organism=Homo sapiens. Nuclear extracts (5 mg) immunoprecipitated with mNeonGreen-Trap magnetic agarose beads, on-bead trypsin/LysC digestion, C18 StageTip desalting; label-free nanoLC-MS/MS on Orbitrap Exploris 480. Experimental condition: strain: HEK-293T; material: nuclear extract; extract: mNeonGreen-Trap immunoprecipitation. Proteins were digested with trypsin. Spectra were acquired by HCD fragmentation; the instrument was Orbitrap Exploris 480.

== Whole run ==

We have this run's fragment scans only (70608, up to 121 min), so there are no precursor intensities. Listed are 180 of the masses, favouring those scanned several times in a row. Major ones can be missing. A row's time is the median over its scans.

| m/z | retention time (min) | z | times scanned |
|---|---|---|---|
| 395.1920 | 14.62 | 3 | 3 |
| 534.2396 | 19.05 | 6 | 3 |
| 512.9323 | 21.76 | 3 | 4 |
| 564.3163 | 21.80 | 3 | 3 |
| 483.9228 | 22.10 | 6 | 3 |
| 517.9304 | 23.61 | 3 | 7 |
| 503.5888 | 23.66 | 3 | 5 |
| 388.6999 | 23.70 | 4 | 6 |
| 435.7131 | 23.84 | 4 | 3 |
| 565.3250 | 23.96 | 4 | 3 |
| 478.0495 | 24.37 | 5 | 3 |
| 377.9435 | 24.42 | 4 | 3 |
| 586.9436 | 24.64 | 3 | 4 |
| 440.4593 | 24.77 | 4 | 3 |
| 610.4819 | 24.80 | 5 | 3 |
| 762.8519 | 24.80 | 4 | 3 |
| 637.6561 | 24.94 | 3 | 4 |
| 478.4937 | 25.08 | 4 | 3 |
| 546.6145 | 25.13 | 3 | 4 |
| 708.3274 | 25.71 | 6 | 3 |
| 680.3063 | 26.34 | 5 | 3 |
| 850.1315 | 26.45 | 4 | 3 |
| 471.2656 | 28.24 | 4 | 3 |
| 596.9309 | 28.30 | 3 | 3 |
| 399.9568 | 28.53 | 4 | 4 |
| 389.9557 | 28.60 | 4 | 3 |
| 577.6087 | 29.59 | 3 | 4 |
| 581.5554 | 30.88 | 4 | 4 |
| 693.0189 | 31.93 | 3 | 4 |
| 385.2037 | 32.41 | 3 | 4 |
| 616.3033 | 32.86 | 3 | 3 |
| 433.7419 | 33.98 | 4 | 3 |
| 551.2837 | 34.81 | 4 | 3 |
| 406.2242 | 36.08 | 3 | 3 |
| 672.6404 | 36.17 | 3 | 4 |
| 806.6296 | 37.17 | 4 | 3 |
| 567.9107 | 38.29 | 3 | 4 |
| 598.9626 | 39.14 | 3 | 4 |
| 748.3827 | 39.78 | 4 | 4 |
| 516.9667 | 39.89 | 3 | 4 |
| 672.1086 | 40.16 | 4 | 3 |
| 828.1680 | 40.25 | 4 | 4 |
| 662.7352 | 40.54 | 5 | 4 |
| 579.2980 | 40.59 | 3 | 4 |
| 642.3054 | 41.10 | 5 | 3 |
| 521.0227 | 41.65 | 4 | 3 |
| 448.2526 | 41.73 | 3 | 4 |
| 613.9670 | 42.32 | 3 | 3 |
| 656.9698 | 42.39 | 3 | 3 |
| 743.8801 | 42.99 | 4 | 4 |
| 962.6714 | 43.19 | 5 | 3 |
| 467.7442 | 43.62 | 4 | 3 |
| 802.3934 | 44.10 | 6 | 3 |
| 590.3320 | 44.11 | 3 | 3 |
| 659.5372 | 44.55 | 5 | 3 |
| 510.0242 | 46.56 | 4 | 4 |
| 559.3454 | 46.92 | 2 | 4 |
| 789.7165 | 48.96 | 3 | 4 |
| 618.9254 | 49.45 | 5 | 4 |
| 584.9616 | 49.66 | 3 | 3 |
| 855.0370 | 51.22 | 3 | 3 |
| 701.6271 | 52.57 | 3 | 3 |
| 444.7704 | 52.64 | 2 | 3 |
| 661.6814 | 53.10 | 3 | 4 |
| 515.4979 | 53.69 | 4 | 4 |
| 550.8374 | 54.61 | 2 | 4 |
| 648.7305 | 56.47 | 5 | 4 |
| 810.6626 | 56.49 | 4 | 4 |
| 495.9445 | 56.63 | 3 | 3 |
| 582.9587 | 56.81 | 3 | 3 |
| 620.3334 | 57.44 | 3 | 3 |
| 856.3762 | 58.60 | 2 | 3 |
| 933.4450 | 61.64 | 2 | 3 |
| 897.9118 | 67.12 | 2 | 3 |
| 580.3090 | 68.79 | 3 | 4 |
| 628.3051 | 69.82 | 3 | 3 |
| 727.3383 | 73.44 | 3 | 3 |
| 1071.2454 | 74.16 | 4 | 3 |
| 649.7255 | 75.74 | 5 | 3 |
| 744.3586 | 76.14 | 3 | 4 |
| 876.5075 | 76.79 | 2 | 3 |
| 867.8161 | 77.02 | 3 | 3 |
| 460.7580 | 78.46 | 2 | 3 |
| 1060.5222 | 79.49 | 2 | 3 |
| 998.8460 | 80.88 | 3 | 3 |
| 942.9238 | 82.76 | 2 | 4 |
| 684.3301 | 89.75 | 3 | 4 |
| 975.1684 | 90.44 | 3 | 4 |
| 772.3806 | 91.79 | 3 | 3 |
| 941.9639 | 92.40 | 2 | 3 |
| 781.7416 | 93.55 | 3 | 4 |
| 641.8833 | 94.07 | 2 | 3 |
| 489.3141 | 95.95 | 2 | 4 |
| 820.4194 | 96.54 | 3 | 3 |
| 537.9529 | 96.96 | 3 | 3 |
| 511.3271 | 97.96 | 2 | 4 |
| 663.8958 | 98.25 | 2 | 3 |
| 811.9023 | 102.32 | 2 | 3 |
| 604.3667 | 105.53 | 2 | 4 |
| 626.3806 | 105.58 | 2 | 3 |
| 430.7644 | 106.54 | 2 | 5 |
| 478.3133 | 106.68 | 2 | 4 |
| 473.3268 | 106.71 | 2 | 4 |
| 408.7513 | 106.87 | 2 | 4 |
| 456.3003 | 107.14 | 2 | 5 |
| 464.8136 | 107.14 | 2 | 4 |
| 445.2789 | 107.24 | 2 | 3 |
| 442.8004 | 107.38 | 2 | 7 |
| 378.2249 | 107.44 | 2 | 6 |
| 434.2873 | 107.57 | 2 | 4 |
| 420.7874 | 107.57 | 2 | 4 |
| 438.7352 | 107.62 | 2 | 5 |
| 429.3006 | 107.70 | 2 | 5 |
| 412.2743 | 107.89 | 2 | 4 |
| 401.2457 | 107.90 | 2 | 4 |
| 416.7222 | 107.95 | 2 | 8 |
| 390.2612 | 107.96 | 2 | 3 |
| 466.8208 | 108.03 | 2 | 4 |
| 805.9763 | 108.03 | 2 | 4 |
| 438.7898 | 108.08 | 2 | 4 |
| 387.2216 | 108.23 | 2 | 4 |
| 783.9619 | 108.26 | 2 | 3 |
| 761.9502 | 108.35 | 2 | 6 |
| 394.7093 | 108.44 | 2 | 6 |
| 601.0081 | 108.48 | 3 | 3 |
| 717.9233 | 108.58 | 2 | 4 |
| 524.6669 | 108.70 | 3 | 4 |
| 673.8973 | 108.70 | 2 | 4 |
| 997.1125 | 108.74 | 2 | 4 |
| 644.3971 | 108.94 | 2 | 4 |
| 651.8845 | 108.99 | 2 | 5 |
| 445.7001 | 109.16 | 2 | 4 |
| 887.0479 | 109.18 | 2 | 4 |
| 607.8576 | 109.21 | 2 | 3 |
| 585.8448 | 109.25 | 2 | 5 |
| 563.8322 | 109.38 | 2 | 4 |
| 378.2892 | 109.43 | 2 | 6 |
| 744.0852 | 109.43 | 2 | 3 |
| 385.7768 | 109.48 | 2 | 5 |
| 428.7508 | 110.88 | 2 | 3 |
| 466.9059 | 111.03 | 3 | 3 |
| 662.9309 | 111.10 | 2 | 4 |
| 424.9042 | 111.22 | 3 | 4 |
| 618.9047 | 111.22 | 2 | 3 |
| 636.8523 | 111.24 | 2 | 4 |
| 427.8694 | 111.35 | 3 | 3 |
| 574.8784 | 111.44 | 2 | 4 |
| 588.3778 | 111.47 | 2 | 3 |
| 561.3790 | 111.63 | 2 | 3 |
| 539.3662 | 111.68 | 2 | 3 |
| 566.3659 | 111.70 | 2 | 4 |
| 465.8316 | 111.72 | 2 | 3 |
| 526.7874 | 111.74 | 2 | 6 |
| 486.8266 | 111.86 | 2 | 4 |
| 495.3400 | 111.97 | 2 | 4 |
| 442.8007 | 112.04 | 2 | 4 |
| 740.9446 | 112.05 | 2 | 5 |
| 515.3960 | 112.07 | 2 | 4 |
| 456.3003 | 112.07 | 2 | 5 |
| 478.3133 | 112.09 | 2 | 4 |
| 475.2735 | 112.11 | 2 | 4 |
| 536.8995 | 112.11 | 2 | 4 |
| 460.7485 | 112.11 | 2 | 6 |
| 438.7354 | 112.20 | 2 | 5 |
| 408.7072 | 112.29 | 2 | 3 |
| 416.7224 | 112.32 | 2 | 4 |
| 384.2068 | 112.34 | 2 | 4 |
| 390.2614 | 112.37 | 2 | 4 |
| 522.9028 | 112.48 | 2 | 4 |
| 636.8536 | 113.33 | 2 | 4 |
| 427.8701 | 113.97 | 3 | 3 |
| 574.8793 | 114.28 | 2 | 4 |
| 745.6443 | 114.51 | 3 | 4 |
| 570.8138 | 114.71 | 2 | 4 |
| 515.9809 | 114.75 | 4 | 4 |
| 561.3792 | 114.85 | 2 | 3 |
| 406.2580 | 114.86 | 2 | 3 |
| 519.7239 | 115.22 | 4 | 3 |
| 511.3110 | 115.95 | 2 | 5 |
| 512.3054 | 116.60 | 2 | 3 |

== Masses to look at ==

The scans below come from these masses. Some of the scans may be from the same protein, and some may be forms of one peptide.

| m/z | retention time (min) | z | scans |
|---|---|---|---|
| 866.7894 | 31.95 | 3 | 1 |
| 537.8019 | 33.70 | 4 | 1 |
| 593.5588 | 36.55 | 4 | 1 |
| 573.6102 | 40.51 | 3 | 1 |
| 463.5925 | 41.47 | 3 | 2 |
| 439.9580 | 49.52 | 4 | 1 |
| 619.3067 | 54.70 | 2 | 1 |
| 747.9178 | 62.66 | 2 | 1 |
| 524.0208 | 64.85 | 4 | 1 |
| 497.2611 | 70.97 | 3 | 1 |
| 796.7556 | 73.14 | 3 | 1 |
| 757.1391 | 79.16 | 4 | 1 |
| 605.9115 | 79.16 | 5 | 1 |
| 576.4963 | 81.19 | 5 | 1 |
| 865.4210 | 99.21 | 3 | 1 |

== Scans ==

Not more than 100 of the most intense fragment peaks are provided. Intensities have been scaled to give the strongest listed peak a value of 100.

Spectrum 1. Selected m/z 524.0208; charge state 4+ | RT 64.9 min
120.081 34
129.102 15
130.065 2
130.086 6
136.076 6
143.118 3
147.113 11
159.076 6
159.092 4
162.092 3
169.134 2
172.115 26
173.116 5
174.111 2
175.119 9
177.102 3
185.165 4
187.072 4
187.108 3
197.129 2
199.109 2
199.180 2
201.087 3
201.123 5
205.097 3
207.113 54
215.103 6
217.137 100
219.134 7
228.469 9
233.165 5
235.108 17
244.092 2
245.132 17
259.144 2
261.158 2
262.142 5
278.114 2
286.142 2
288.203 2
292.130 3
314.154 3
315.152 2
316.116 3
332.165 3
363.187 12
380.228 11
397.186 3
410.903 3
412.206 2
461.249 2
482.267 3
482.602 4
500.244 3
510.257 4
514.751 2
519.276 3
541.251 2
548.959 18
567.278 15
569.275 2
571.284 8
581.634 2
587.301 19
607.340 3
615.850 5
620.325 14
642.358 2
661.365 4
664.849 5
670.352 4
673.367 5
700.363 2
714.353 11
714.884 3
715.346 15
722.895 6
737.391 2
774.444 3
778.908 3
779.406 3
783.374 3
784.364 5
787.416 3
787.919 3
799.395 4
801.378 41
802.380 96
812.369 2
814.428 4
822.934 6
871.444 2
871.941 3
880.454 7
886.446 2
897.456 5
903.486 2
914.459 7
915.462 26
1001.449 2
Rank 1: SFVDAEVDVTRDIVSRER (confidence 99%)
Matched peaks:
Imm-F: 120.081
y1: 175.119
a2: 207.113
b2: 235.108
internal-VDA: 286.142
internal-DAE: 316.116
y6++: 380.228
y10+++: 410.903
y12+++: 482.267
y12+++ isotope: 482.602
y14+++: 548.959
y15+++: 587.301
y10-NH3++: 607.340
y10++: 615.850
y16+++: 620.325
y11-NH3++: 664.849
y11++: 673.367
b13-H2O++: 715.346
y12++: 722.895
y13-NH3++: 778.908
y13-NH3++ isotope: 779.406
y13++: 787.416
y13++ isotope: 787.919
y14-NH3++: 814.428
y14++: 822.934
y15-H2O++: 871.444
y15-NH3++: 871.941
y15++: 880.454
b16-H2O++: 886.446
Probable second peptide in the scan: RDEVAVELSLWQK, charge 3, m/z 524.95; its peaks: y1 147.113, y3 461.249, b4 500.244, b5 571.284, y5 661.365, b6 670.352, b7 799.395

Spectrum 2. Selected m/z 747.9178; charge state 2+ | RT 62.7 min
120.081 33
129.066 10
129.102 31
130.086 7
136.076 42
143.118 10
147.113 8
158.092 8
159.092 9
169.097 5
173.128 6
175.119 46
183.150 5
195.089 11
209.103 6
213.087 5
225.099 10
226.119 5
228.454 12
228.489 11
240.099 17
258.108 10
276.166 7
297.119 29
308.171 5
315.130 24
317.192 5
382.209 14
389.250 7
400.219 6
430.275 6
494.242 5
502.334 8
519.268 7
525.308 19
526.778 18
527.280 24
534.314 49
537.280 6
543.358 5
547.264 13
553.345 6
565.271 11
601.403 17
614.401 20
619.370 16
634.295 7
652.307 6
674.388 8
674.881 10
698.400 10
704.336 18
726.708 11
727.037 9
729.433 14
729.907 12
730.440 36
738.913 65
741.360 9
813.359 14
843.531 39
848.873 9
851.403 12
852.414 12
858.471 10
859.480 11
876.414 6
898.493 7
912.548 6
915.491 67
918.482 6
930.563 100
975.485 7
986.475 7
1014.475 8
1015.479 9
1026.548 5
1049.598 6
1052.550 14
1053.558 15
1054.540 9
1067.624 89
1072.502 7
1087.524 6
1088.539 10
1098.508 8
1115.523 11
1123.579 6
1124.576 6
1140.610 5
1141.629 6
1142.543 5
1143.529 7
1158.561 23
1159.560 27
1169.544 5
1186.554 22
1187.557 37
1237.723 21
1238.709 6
Rank 1: EQGIHSLEVLITR (confidence 99%)
Matched peaks:
y1-NH3: 158.092
y1: 175.119
internal-HS: 225.099
b2-H2O: 240.099
b2: 258.108
y2: 276.166
b3-H2O: 297.119
internal-GIH: 308.171
b3: 315.130
y3: 389.250
y4: 502.334
y9-H2O++: 525.308
y9++: 534.314
a5: 537.280
b5-H2O: 547.264
b5: 565.271
y5: 601.403
y11++: 619.370
b6-H2O: 634.295
b6: 652.307
y12-H2O++: 674.388
y12-NH3++: 674.881
y6: 730.440
prec-H2O++: 738.913
y7: 843.531
b8-H2O: 876.414
y8-H2O: 912.548
y8: 930.563
b9-H2O: 975.485
y9-H2O: 1049.598
y9: 1067.624
y11: 1237.723
Probable second peptide in the scan: LFDRGDFYTAHGEDALLAAR, charge 3, m/z 746.70; its peaks: y3 317.192, y4 430.275, y5 543.358, y6 614.401, b6 704.336, b7 851.403, y8 858.471, y9 915.491, b8 1014.475, y10 1052.550, b9 1115.523, y11 1123.579, b10 1186.554

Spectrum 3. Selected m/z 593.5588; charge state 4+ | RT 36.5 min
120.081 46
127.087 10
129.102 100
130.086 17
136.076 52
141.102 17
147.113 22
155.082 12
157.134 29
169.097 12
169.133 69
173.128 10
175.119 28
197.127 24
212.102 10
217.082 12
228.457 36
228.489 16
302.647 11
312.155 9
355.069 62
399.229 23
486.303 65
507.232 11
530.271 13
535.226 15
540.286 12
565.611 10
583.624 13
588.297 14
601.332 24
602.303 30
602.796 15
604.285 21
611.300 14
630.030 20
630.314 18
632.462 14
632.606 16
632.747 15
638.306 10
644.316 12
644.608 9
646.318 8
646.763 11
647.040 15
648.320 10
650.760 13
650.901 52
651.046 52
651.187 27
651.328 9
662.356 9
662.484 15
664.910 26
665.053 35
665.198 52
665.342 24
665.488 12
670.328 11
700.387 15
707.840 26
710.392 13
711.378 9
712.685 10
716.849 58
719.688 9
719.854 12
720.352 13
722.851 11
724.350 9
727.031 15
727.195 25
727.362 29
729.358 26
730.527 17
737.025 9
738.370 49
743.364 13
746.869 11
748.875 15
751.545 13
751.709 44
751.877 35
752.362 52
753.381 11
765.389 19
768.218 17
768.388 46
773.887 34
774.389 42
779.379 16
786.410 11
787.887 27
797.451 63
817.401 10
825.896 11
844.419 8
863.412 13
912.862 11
Rank 1: EEGRAPEQRPAPNAAPVDPTLR (confidence 90%)
Matched peaks:
y1: 175.119
internal-PVD: 312.155
y7++: 399.229
y4: 486.303
y5: 601.332
b11++: 611.300
b13-H2O++: 707.840
b13++: 716.849
b14-H2O++: 743.364
b14++: 752.362
b15-NH3++: 779.379
b15++: 787.887
y7: 797.451

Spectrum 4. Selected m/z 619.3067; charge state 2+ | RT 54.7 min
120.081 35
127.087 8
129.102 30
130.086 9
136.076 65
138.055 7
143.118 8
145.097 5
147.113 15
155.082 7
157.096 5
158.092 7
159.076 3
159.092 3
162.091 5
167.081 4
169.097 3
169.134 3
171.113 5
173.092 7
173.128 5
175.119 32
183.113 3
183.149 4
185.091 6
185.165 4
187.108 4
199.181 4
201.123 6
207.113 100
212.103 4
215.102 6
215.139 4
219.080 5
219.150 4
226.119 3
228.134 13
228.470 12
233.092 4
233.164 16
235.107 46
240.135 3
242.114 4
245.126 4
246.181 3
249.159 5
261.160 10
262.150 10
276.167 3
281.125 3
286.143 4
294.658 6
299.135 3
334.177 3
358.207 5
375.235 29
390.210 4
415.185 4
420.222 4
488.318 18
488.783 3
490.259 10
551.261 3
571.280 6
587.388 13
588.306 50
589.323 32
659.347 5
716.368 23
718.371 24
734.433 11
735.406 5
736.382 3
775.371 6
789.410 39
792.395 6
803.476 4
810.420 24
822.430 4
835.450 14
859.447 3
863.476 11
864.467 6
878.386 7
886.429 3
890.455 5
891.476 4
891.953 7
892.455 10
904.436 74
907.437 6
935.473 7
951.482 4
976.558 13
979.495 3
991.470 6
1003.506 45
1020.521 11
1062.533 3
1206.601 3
Rank 1: SFVDAEVDVTR (confidence 99%)
Matched peaks:
Imm-F: 120.081
y1-NH3: 158.092
internal-VT-CO: 173.128
y1: 175.119
internal-VT-H2O: 183.113
internal-VD-CO: 187.108
internal-VT: 201.123
a2: 207.113
internal-VD: 215.102
b2: 235.107
y2: 276.167
b3: 334.177
y3-NH3: 358.207
y3: 375.235
internal-VDAE: 415.185
y4: 490.259
y6: 718.371
y7: 789.410
y8-H2O: 886.429
y8: 904.436
y9: 1003.506

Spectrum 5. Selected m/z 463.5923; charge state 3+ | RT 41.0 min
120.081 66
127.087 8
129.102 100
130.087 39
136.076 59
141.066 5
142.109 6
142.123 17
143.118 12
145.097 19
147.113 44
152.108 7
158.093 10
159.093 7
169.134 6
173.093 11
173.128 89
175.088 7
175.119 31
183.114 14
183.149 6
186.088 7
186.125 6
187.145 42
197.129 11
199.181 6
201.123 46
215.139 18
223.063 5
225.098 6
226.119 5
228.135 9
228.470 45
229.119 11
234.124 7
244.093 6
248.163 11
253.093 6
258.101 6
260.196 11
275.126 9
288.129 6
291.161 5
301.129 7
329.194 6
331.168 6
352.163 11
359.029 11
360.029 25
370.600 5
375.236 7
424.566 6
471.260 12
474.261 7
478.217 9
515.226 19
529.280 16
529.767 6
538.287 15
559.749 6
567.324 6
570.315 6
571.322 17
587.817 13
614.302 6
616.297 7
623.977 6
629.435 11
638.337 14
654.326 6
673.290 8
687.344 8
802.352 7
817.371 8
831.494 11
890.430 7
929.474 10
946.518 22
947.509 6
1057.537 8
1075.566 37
Rank 1: ITVEDSDKQLLK (confidence 99%)
Matched peaks:
y1-H2O: 129.102
y1-NH3: 130.087
y1: 147.113
y3++: 187.145
b2-H2O: 197.129
b2: 215.139
y2: 260.196
y9-H2O++: 529.280
y9-NH3++: 529.767
y9++: 538.287
y10++: 587.817
y5: 629.435
y11++: 638.337
y7: 831.494
y8: 946.518
y9-H2O: 1057.537
y9: 1075.566

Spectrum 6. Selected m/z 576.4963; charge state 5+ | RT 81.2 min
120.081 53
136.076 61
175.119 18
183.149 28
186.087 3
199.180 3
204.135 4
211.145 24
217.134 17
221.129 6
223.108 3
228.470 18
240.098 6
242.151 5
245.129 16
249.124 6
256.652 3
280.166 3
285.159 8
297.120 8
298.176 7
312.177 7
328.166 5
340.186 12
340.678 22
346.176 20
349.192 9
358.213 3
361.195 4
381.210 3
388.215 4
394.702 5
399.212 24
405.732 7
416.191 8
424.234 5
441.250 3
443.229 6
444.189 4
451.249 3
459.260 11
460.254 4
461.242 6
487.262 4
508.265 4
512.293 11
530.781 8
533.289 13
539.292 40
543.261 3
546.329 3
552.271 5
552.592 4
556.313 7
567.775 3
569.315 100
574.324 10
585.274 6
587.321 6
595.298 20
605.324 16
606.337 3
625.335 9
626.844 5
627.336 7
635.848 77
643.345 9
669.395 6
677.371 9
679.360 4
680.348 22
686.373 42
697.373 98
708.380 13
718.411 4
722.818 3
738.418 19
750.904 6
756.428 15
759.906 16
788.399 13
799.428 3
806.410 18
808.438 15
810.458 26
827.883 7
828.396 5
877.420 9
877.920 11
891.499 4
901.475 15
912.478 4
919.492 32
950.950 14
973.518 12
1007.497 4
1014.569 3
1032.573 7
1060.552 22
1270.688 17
Rank 1: RKENGWYDEEHPLVFLFLGSSGIGK (confidence 90%)
Matched peaks:
Imm-F: 120.081
Imm-Y: 136.076
y2: 204.135
y9-H2O++: 424.234
b14+++: 585.274
y7-H2O: 587.321
y7: 605.324
y13++: 669.395
y8: 718.411
b11++: 722.818
b13++: 827.883
b14++: 877.420
b14++ isotope: 877.920
b15++: 950.950
b16++: 1007.497
Probable second peptide in the scan: LPFTPLSYIQGLSHR, charge 3, m/z 576.99; its peaks: y1 175.119, b2 211.145, y2 312.177, b3 358.213, y3 399.212, b4 459.260, y4 512.293, b5 556.313, y5 569.315, y6 697.373, b7 756.428, y7 810.458, b8 919.492, y8 973.518, b9 1032.573, y9 1060.552, y11 1270.688

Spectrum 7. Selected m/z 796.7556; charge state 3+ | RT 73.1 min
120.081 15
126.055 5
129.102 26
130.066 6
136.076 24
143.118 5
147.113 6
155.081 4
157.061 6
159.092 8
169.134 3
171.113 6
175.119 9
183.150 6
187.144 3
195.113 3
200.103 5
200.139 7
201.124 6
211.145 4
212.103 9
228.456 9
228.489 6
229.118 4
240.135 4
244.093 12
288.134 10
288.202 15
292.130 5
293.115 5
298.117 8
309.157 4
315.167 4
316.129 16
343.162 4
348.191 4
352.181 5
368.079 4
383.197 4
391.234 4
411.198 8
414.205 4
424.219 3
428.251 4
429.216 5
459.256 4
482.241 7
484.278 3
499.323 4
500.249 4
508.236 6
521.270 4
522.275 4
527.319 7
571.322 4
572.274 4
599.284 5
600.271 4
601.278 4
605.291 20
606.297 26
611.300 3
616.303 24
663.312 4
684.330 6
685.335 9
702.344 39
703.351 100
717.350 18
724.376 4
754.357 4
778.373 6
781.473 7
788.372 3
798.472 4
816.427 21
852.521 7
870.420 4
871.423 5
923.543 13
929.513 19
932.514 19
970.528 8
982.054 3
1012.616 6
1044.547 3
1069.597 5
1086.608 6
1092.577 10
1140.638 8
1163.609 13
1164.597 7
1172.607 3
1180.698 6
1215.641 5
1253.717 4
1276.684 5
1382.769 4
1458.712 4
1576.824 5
Rank 1: RVVNQLAAAYEQDLLPGGCTLR via the M+1 peak (confidence 99%)
Matched peaks:
b2-NH3++: 120.081
Imm-Y: 136.076
y1: 175.119
internal-PGG: 212.103
y2: 288.202
y7++: 352.181
b7++: 391.234
y6: 606.297
y7-H2O: 685.335
y7: 703.351
b7: 781.473
y8: 816.427
b8: 852.521
b9: 923.543
y9: 929.513
y10: 1044.547
b10-NH3: 1069.597
b10: 1086.608
y11: 1172.607
b11: 1215.641
b13: 1458.712

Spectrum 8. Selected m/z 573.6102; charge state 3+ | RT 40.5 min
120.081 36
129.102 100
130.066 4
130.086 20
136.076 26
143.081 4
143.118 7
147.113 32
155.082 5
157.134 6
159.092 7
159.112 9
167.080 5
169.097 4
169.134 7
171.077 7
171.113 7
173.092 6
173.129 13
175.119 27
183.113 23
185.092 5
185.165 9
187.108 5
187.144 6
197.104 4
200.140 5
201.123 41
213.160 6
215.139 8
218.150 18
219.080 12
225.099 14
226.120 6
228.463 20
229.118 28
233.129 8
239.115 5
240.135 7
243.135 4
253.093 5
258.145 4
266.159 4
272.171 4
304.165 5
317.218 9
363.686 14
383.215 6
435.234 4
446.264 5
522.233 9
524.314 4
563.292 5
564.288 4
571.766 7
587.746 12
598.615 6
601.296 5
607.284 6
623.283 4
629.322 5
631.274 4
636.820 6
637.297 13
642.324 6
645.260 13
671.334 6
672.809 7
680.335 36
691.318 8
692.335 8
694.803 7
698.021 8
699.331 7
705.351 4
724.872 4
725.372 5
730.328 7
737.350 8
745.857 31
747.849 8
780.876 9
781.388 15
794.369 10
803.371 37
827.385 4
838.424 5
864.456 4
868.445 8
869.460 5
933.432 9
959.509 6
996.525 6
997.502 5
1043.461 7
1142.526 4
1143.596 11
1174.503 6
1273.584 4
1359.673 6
Rank 1: LDMSEFQERHEVAK (confidence 99%)
Matched peaks:
Imm-F: 120.081
y1-H2O: 129.102
y1-NH3: 130.086
y1: 147.113
y3++: 159.112
y2-H2O: 200.140
a2: 201.123
y2: 218.150
b2: 229.118
y3: 317.218
y4: 446.264
y9-H2O++: 563.292
y10++: 636.820
b10++: 637.297
y11-H2O++: 671.334
y11++: 680.335
y12-NH3++: 737.350
y12++: 745.857
y13-H2O++: 794.369
y13++: 803.371
y8: 996.525
y9: 1143.596
b10: 1273.584
y11: 1359.673

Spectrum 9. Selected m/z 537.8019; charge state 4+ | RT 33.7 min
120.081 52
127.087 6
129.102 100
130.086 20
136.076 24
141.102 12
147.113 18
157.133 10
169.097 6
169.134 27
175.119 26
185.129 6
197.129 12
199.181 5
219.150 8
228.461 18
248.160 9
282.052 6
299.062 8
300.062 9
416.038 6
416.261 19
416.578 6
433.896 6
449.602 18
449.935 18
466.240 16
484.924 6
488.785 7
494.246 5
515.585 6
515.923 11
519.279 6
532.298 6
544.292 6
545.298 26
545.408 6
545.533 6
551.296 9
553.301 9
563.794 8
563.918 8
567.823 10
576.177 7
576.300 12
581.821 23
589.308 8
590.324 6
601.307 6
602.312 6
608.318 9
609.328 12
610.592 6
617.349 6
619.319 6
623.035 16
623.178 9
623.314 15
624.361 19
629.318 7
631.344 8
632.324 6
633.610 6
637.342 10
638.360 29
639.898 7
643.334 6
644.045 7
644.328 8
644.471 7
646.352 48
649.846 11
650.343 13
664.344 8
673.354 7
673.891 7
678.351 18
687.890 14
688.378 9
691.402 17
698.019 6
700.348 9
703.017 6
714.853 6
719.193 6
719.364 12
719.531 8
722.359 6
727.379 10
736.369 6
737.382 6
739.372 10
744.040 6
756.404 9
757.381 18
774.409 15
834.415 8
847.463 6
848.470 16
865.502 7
Rank 1: LAARLEGHKEGIVQTEQIR (confidence 99%)
Matched peaks:
a2: 157.133
y1: 175.119
b2: 185.129
y3: 416.261
b9++: 488.785
y4: 545.298
b10++: 553.301
b11++: 581.821
y5-NH3: 629.318
b12++: 638.360
y5: 646.352
b13++: 687.890
y6-H2O: 756.404
y6-NH3: 757.381
y6: 774.409
b8: 848.470

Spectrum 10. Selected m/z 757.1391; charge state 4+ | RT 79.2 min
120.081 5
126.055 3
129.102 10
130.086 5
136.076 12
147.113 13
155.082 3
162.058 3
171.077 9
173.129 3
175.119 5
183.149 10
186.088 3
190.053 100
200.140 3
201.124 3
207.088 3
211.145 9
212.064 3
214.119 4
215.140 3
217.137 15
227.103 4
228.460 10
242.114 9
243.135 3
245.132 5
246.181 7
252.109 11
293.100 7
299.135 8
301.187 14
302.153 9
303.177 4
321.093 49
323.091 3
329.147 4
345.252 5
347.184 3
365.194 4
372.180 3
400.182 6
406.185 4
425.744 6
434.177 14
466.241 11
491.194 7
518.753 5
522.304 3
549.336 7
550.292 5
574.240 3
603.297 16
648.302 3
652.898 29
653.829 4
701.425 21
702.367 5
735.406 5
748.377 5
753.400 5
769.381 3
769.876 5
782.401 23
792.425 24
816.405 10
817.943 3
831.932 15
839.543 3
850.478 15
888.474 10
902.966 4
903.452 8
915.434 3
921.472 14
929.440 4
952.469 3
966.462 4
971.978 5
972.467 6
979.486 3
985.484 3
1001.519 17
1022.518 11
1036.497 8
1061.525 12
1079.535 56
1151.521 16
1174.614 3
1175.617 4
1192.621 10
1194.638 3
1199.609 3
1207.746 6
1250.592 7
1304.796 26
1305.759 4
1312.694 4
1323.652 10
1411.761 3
Rank 1: HNITLLWDREVADVLVDGYNVHYGAR (confidence 99%)
Matched peaks:
Imm-Y: 136.076
y1: 175.119
b2: 252.109
y5++: 302.153
y3: 303.177
b3-H2O: 347.184
b3: 365.194
b4: 466.241
y9++: 518.753
y5: 603.297
y6: 702.367
b13++: 782.401
y7: 816.405
b14++: 831.932
b15++: 888.474
y8: 979.486
y9: 1036.497
y10: 1151.521
y11: 1250.592

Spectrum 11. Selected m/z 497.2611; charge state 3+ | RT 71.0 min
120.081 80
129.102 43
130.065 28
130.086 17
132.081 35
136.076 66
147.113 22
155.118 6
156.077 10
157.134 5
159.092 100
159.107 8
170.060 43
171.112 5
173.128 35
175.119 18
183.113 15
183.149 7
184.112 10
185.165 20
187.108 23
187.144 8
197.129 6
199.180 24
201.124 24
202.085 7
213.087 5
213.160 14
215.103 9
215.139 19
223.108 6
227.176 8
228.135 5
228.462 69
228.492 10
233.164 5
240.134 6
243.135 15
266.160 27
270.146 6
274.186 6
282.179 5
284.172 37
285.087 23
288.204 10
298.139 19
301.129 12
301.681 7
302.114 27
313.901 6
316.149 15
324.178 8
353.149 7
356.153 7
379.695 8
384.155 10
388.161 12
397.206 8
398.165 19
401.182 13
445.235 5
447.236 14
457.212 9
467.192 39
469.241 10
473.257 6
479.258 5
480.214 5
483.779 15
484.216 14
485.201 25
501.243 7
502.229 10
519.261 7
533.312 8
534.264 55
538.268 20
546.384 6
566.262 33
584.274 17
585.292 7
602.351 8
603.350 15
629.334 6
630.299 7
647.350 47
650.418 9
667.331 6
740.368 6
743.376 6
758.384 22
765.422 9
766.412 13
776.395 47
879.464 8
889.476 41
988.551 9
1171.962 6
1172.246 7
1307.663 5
Rank 1: WDVTVLELSYHK (confidence 99%)
Matched peaks:
y1-H2O: 129.102
y1-NH3: 130.086
Imm-Y: 136.076
y1: 147.113
Imm-W: 159.092
y2-H2O: 266.160
y2: 284.172
internal-DVT-H2O: 298.139
b2: 302.114
internal-DVT: 316.149
y5++: 324.178
y6-H2O++: 379.695
internal-SYH: 388.161
b3: 401.182
y3: 447.236
b4-H2O: 484.216
internal-LSYH: 501.243
b4: 502.229
y4: 534.264
y5-H2O: 629.334
y5: 647.350
y6-H2O: 758.384
y6: 776.395
y7: 889.476
y8: 988.551

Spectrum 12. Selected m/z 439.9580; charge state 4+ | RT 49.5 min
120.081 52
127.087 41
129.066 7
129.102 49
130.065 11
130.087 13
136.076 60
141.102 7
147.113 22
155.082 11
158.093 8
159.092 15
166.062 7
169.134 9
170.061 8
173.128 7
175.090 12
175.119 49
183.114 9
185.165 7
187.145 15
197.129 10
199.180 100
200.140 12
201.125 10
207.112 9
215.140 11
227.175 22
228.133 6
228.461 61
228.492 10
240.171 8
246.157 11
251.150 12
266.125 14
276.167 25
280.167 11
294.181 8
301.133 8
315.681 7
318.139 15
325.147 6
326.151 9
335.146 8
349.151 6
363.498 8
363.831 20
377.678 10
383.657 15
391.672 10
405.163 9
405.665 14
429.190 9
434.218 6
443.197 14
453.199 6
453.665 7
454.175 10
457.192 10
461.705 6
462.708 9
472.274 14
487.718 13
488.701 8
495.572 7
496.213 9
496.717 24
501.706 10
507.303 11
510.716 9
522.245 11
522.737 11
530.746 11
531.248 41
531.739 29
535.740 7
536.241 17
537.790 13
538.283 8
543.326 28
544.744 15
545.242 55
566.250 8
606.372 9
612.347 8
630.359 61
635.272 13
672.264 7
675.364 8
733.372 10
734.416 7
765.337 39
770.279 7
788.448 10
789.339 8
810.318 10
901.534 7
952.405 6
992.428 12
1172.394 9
Rank 1: no confident match

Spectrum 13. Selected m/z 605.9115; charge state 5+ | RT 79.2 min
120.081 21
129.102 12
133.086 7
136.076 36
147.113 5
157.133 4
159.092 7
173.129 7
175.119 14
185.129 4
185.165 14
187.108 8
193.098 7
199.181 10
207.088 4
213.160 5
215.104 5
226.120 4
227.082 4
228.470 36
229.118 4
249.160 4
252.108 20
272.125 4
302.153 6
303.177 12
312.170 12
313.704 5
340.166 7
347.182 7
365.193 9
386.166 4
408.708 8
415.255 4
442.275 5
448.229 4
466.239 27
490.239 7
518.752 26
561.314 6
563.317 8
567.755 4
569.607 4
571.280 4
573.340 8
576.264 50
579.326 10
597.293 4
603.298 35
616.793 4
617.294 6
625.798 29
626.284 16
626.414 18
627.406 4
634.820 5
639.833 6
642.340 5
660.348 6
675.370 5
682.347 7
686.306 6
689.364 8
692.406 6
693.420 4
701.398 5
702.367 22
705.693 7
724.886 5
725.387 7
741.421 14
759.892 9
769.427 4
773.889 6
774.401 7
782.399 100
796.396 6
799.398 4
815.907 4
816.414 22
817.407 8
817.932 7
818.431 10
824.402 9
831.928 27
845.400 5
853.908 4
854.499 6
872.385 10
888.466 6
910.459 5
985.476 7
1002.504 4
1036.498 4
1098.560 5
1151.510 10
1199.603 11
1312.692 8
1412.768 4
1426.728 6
The same neutral mass as scan 10, in a different charge state and at about the same time. Recurring here: that scan's y3, y5, y5++, y6, y7, y9, y9++ and y10.
Rank 1: HNITLLWDREVADVLVDGYNVHYGAR (confidence 99%)
Matched peaks:
Imm-Y: 136.076
Imm-W: 159.092
y1: 175.119
internal-VL-CO: 185.165
internal-DV-CO: 187.108
internal-VL: 213.160
internal-DV: 215.104
internal-EV: 229.118
b2: 252.108
internal-VDG: 272.125
y5++: 302.153
y3: 303.177
b3-H2O: 347.182
b3: 365.193
y7++: 408.708
b4-H2O: 448.229
b4: 466.239
y8++: 490.239
y9++: 518.752
b5-H2O: 561.314
y10-NH3++: 567.755
y10++: 576.264
b5: 579.326
y5: 603.298
y11-H2O++: 616.793
y11-NH3++: 617.294
y11++: 625.798
b10++: 639.833
y12++: 682.347
b11++: 689.364
b6: 692.406
y6: 702.367
b12++: 724.886
b12++ isotope: 725.387
b13-NH3++: 773.889
b13++: 782.399
y15-H2O++: 815.907
y7: 816.414
b14++: 831.928
b15++: 888.466
y9: 1036.498
y10: 1151.510

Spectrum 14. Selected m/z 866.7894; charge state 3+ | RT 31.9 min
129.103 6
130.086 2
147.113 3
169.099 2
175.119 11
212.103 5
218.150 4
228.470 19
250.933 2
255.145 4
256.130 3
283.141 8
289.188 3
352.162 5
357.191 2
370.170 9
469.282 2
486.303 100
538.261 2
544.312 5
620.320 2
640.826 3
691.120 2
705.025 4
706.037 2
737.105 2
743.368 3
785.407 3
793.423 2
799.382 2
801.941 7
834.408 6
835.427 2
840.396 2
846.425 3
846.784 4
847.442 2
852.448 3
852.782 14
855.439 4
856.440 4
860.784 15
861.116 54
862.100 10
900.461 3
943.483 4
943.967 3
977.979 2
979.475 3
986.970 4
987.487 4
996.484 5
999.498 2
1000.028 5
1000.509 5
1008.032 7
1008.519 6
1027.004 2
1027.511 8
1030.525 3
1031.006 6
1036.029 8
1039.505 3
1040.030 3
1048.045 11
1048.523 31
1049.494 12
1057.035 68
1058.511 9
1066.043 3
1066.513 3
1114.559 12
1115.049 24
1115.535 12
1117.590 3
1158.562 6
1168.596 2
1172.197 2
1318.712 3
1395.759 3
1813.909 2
Rank 1: AREEGRAPEQRPAPNAAPVDPTLR (confidence 90%)
Matched peaks:
internal-AP: 169.099
y1: 175.119
internal-PN: 212.103
internal-APN: 283.141
b3: 357.191
y4-NH3: 469.282
y4: 486.303
b11++: 640.826
y15-NH3++: 793.423
y15++: 801.941
prec-H2O+++: 860.784
prec-NH3+++: 861.116
b9: 996.484
b20-NH3++: 1048.523
b20++: 1057.035
y13: 1318.712

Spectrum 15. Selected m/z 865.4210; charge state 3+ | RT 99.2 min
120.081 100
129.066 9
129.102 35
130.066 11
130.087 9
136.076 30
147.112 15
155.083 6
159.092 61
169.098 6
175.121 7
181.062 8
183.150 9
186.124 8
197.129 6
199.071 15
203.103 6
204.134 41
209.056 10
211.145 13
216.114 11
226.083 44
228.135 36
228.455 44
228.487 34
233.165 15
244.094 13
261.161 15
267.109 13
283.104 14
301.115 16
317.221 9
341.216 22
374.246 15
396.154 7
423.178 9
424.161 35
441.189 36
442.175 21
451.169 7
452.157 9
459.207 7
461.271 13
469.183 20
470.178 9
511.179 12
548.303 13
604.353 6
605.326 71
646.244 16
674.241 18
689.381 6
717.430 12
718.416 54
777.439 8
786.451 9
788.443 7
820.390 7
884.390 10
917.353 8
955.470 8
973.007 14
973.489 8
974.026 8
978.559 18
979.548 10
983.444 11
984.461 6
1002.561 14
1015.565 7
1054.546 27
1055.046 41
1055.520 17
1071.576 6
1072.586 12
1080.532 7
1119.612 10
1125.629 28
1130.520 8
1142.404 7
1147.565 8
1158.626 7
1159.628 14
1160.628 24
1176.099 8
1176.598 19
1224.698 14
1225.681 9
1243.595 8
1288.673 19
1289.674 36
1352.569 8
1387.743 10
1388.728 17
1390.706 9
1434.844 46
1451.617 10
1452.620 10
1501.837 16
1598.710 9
Compared with scan 6, this peptide measures about 284.20 Da lighter. Recurring here: scan 6's y2, y7 and y8.
Rank 1: ENGWYDEEHPLVFLFLGSSGIGK (confidence 99%)
Matched peaks:
Imm-F: 120.081
y1-H2O: 129.102
y1-NH3: 130.087
Imm-Y: 136.076
y1: 147.112
Imm-W: 159.092
internal-PL-CO: 183.150
y2-H2O: 186.124
y2: 204.134
internal-PL: 211.145
b2-H2O: 226.083
internal-GIG: 228.135
internal-FL-CO: 233.165
b2: 244.094
internal-FL: 261.161
internal-EH: 267.109
b3-H2O: 283.104
b3: 301.115
y3: 317.221
y4: 374.246
internal-EEH: 396.154
y5: 461.271
b4-H2O: 469.183
internal-DEEH: 511.179
y6: 548.303
y7: 605.326
internal-PLVFLF: 717.430
y8: 718.416
y15-H2O++: 777.439
y15++: 786.451
y18++: 973.007
y10: 978.559
y19++: 1054.546
y19++ isotope: 1055.046
y11: 1125.629
b20-H2O++: 1130.520
b9-H2O: 1142.404
y20++: 1147.565
y21++: 1176.099
y21++ isotope: 1176.598
y12: 1224.698
b11-H2O: 1352.569
y14: 1434.844
b12-H2O: 1451.617
b12-NH3: 1452.620
b13-H2O: 1598.710

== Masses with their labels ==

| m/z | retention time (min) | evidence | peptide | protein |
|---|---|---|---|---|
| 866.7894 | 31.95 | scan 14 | AREEGRAPEQRPAPNAAPVDPTLR | CDC73 |
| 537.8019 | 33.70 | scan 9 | LAARLEGHKEGIVQTEQIR | CDC73 |
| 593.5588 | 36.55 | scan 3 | EEGRAPEQRPAPNAAPVDPTLR | CDC73 |
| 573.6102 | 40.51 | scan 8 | LDMSEFQERHEVAK | CLPB |
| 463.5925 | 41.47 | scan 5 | ITVEDSDKQLLK | CLPB |
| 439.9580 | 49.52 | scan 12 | no label | - |
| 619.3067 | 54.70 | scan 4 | SFVDAEVDVTR | CDC73 |
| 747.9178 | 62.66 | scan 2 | EQGIHSLEVLITR | a variant or close relative of CLPB |
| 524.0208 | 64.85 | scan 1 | SFVDAEVDVTRDIVSRER | CDC73 |
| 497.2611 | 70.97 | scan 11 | WDVTVLELSYHK | CDC73 |
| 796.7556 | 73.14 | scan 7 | RVVNQLAAAYEQDLLPGGCTLR via the M+1 peak | CLPB |
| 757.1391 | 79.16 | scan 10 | HNITLLWDREVADVLVDGYNVHYGAR | CLPB |
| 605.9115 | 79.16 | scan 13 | HNITLLWDREVADVLVDGYNVHYGAR | CLPB |
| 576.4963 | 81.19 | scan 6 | RKENGWYDEEHPLVFLFLGSSGIGK | CLPB |
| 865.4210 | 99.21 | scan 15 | ENGWYDEEHPLVFLFLGSSGIGK | CLPB |

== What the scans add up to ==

- Scans 1, 3, 4, 9, 11 and 14: 6 peptides of Parafibromin (CDC73, Q6P1J9). These scans cover residues 153-171, 212-229, 258-281 and 492-503 of its 531 residues.
- Scans 2, 5, 6, 7, 8, 10, 13 and 15: 7 peptides of Mitochondrial disaggregase (CLPB, Q9H078) or of its close relatives.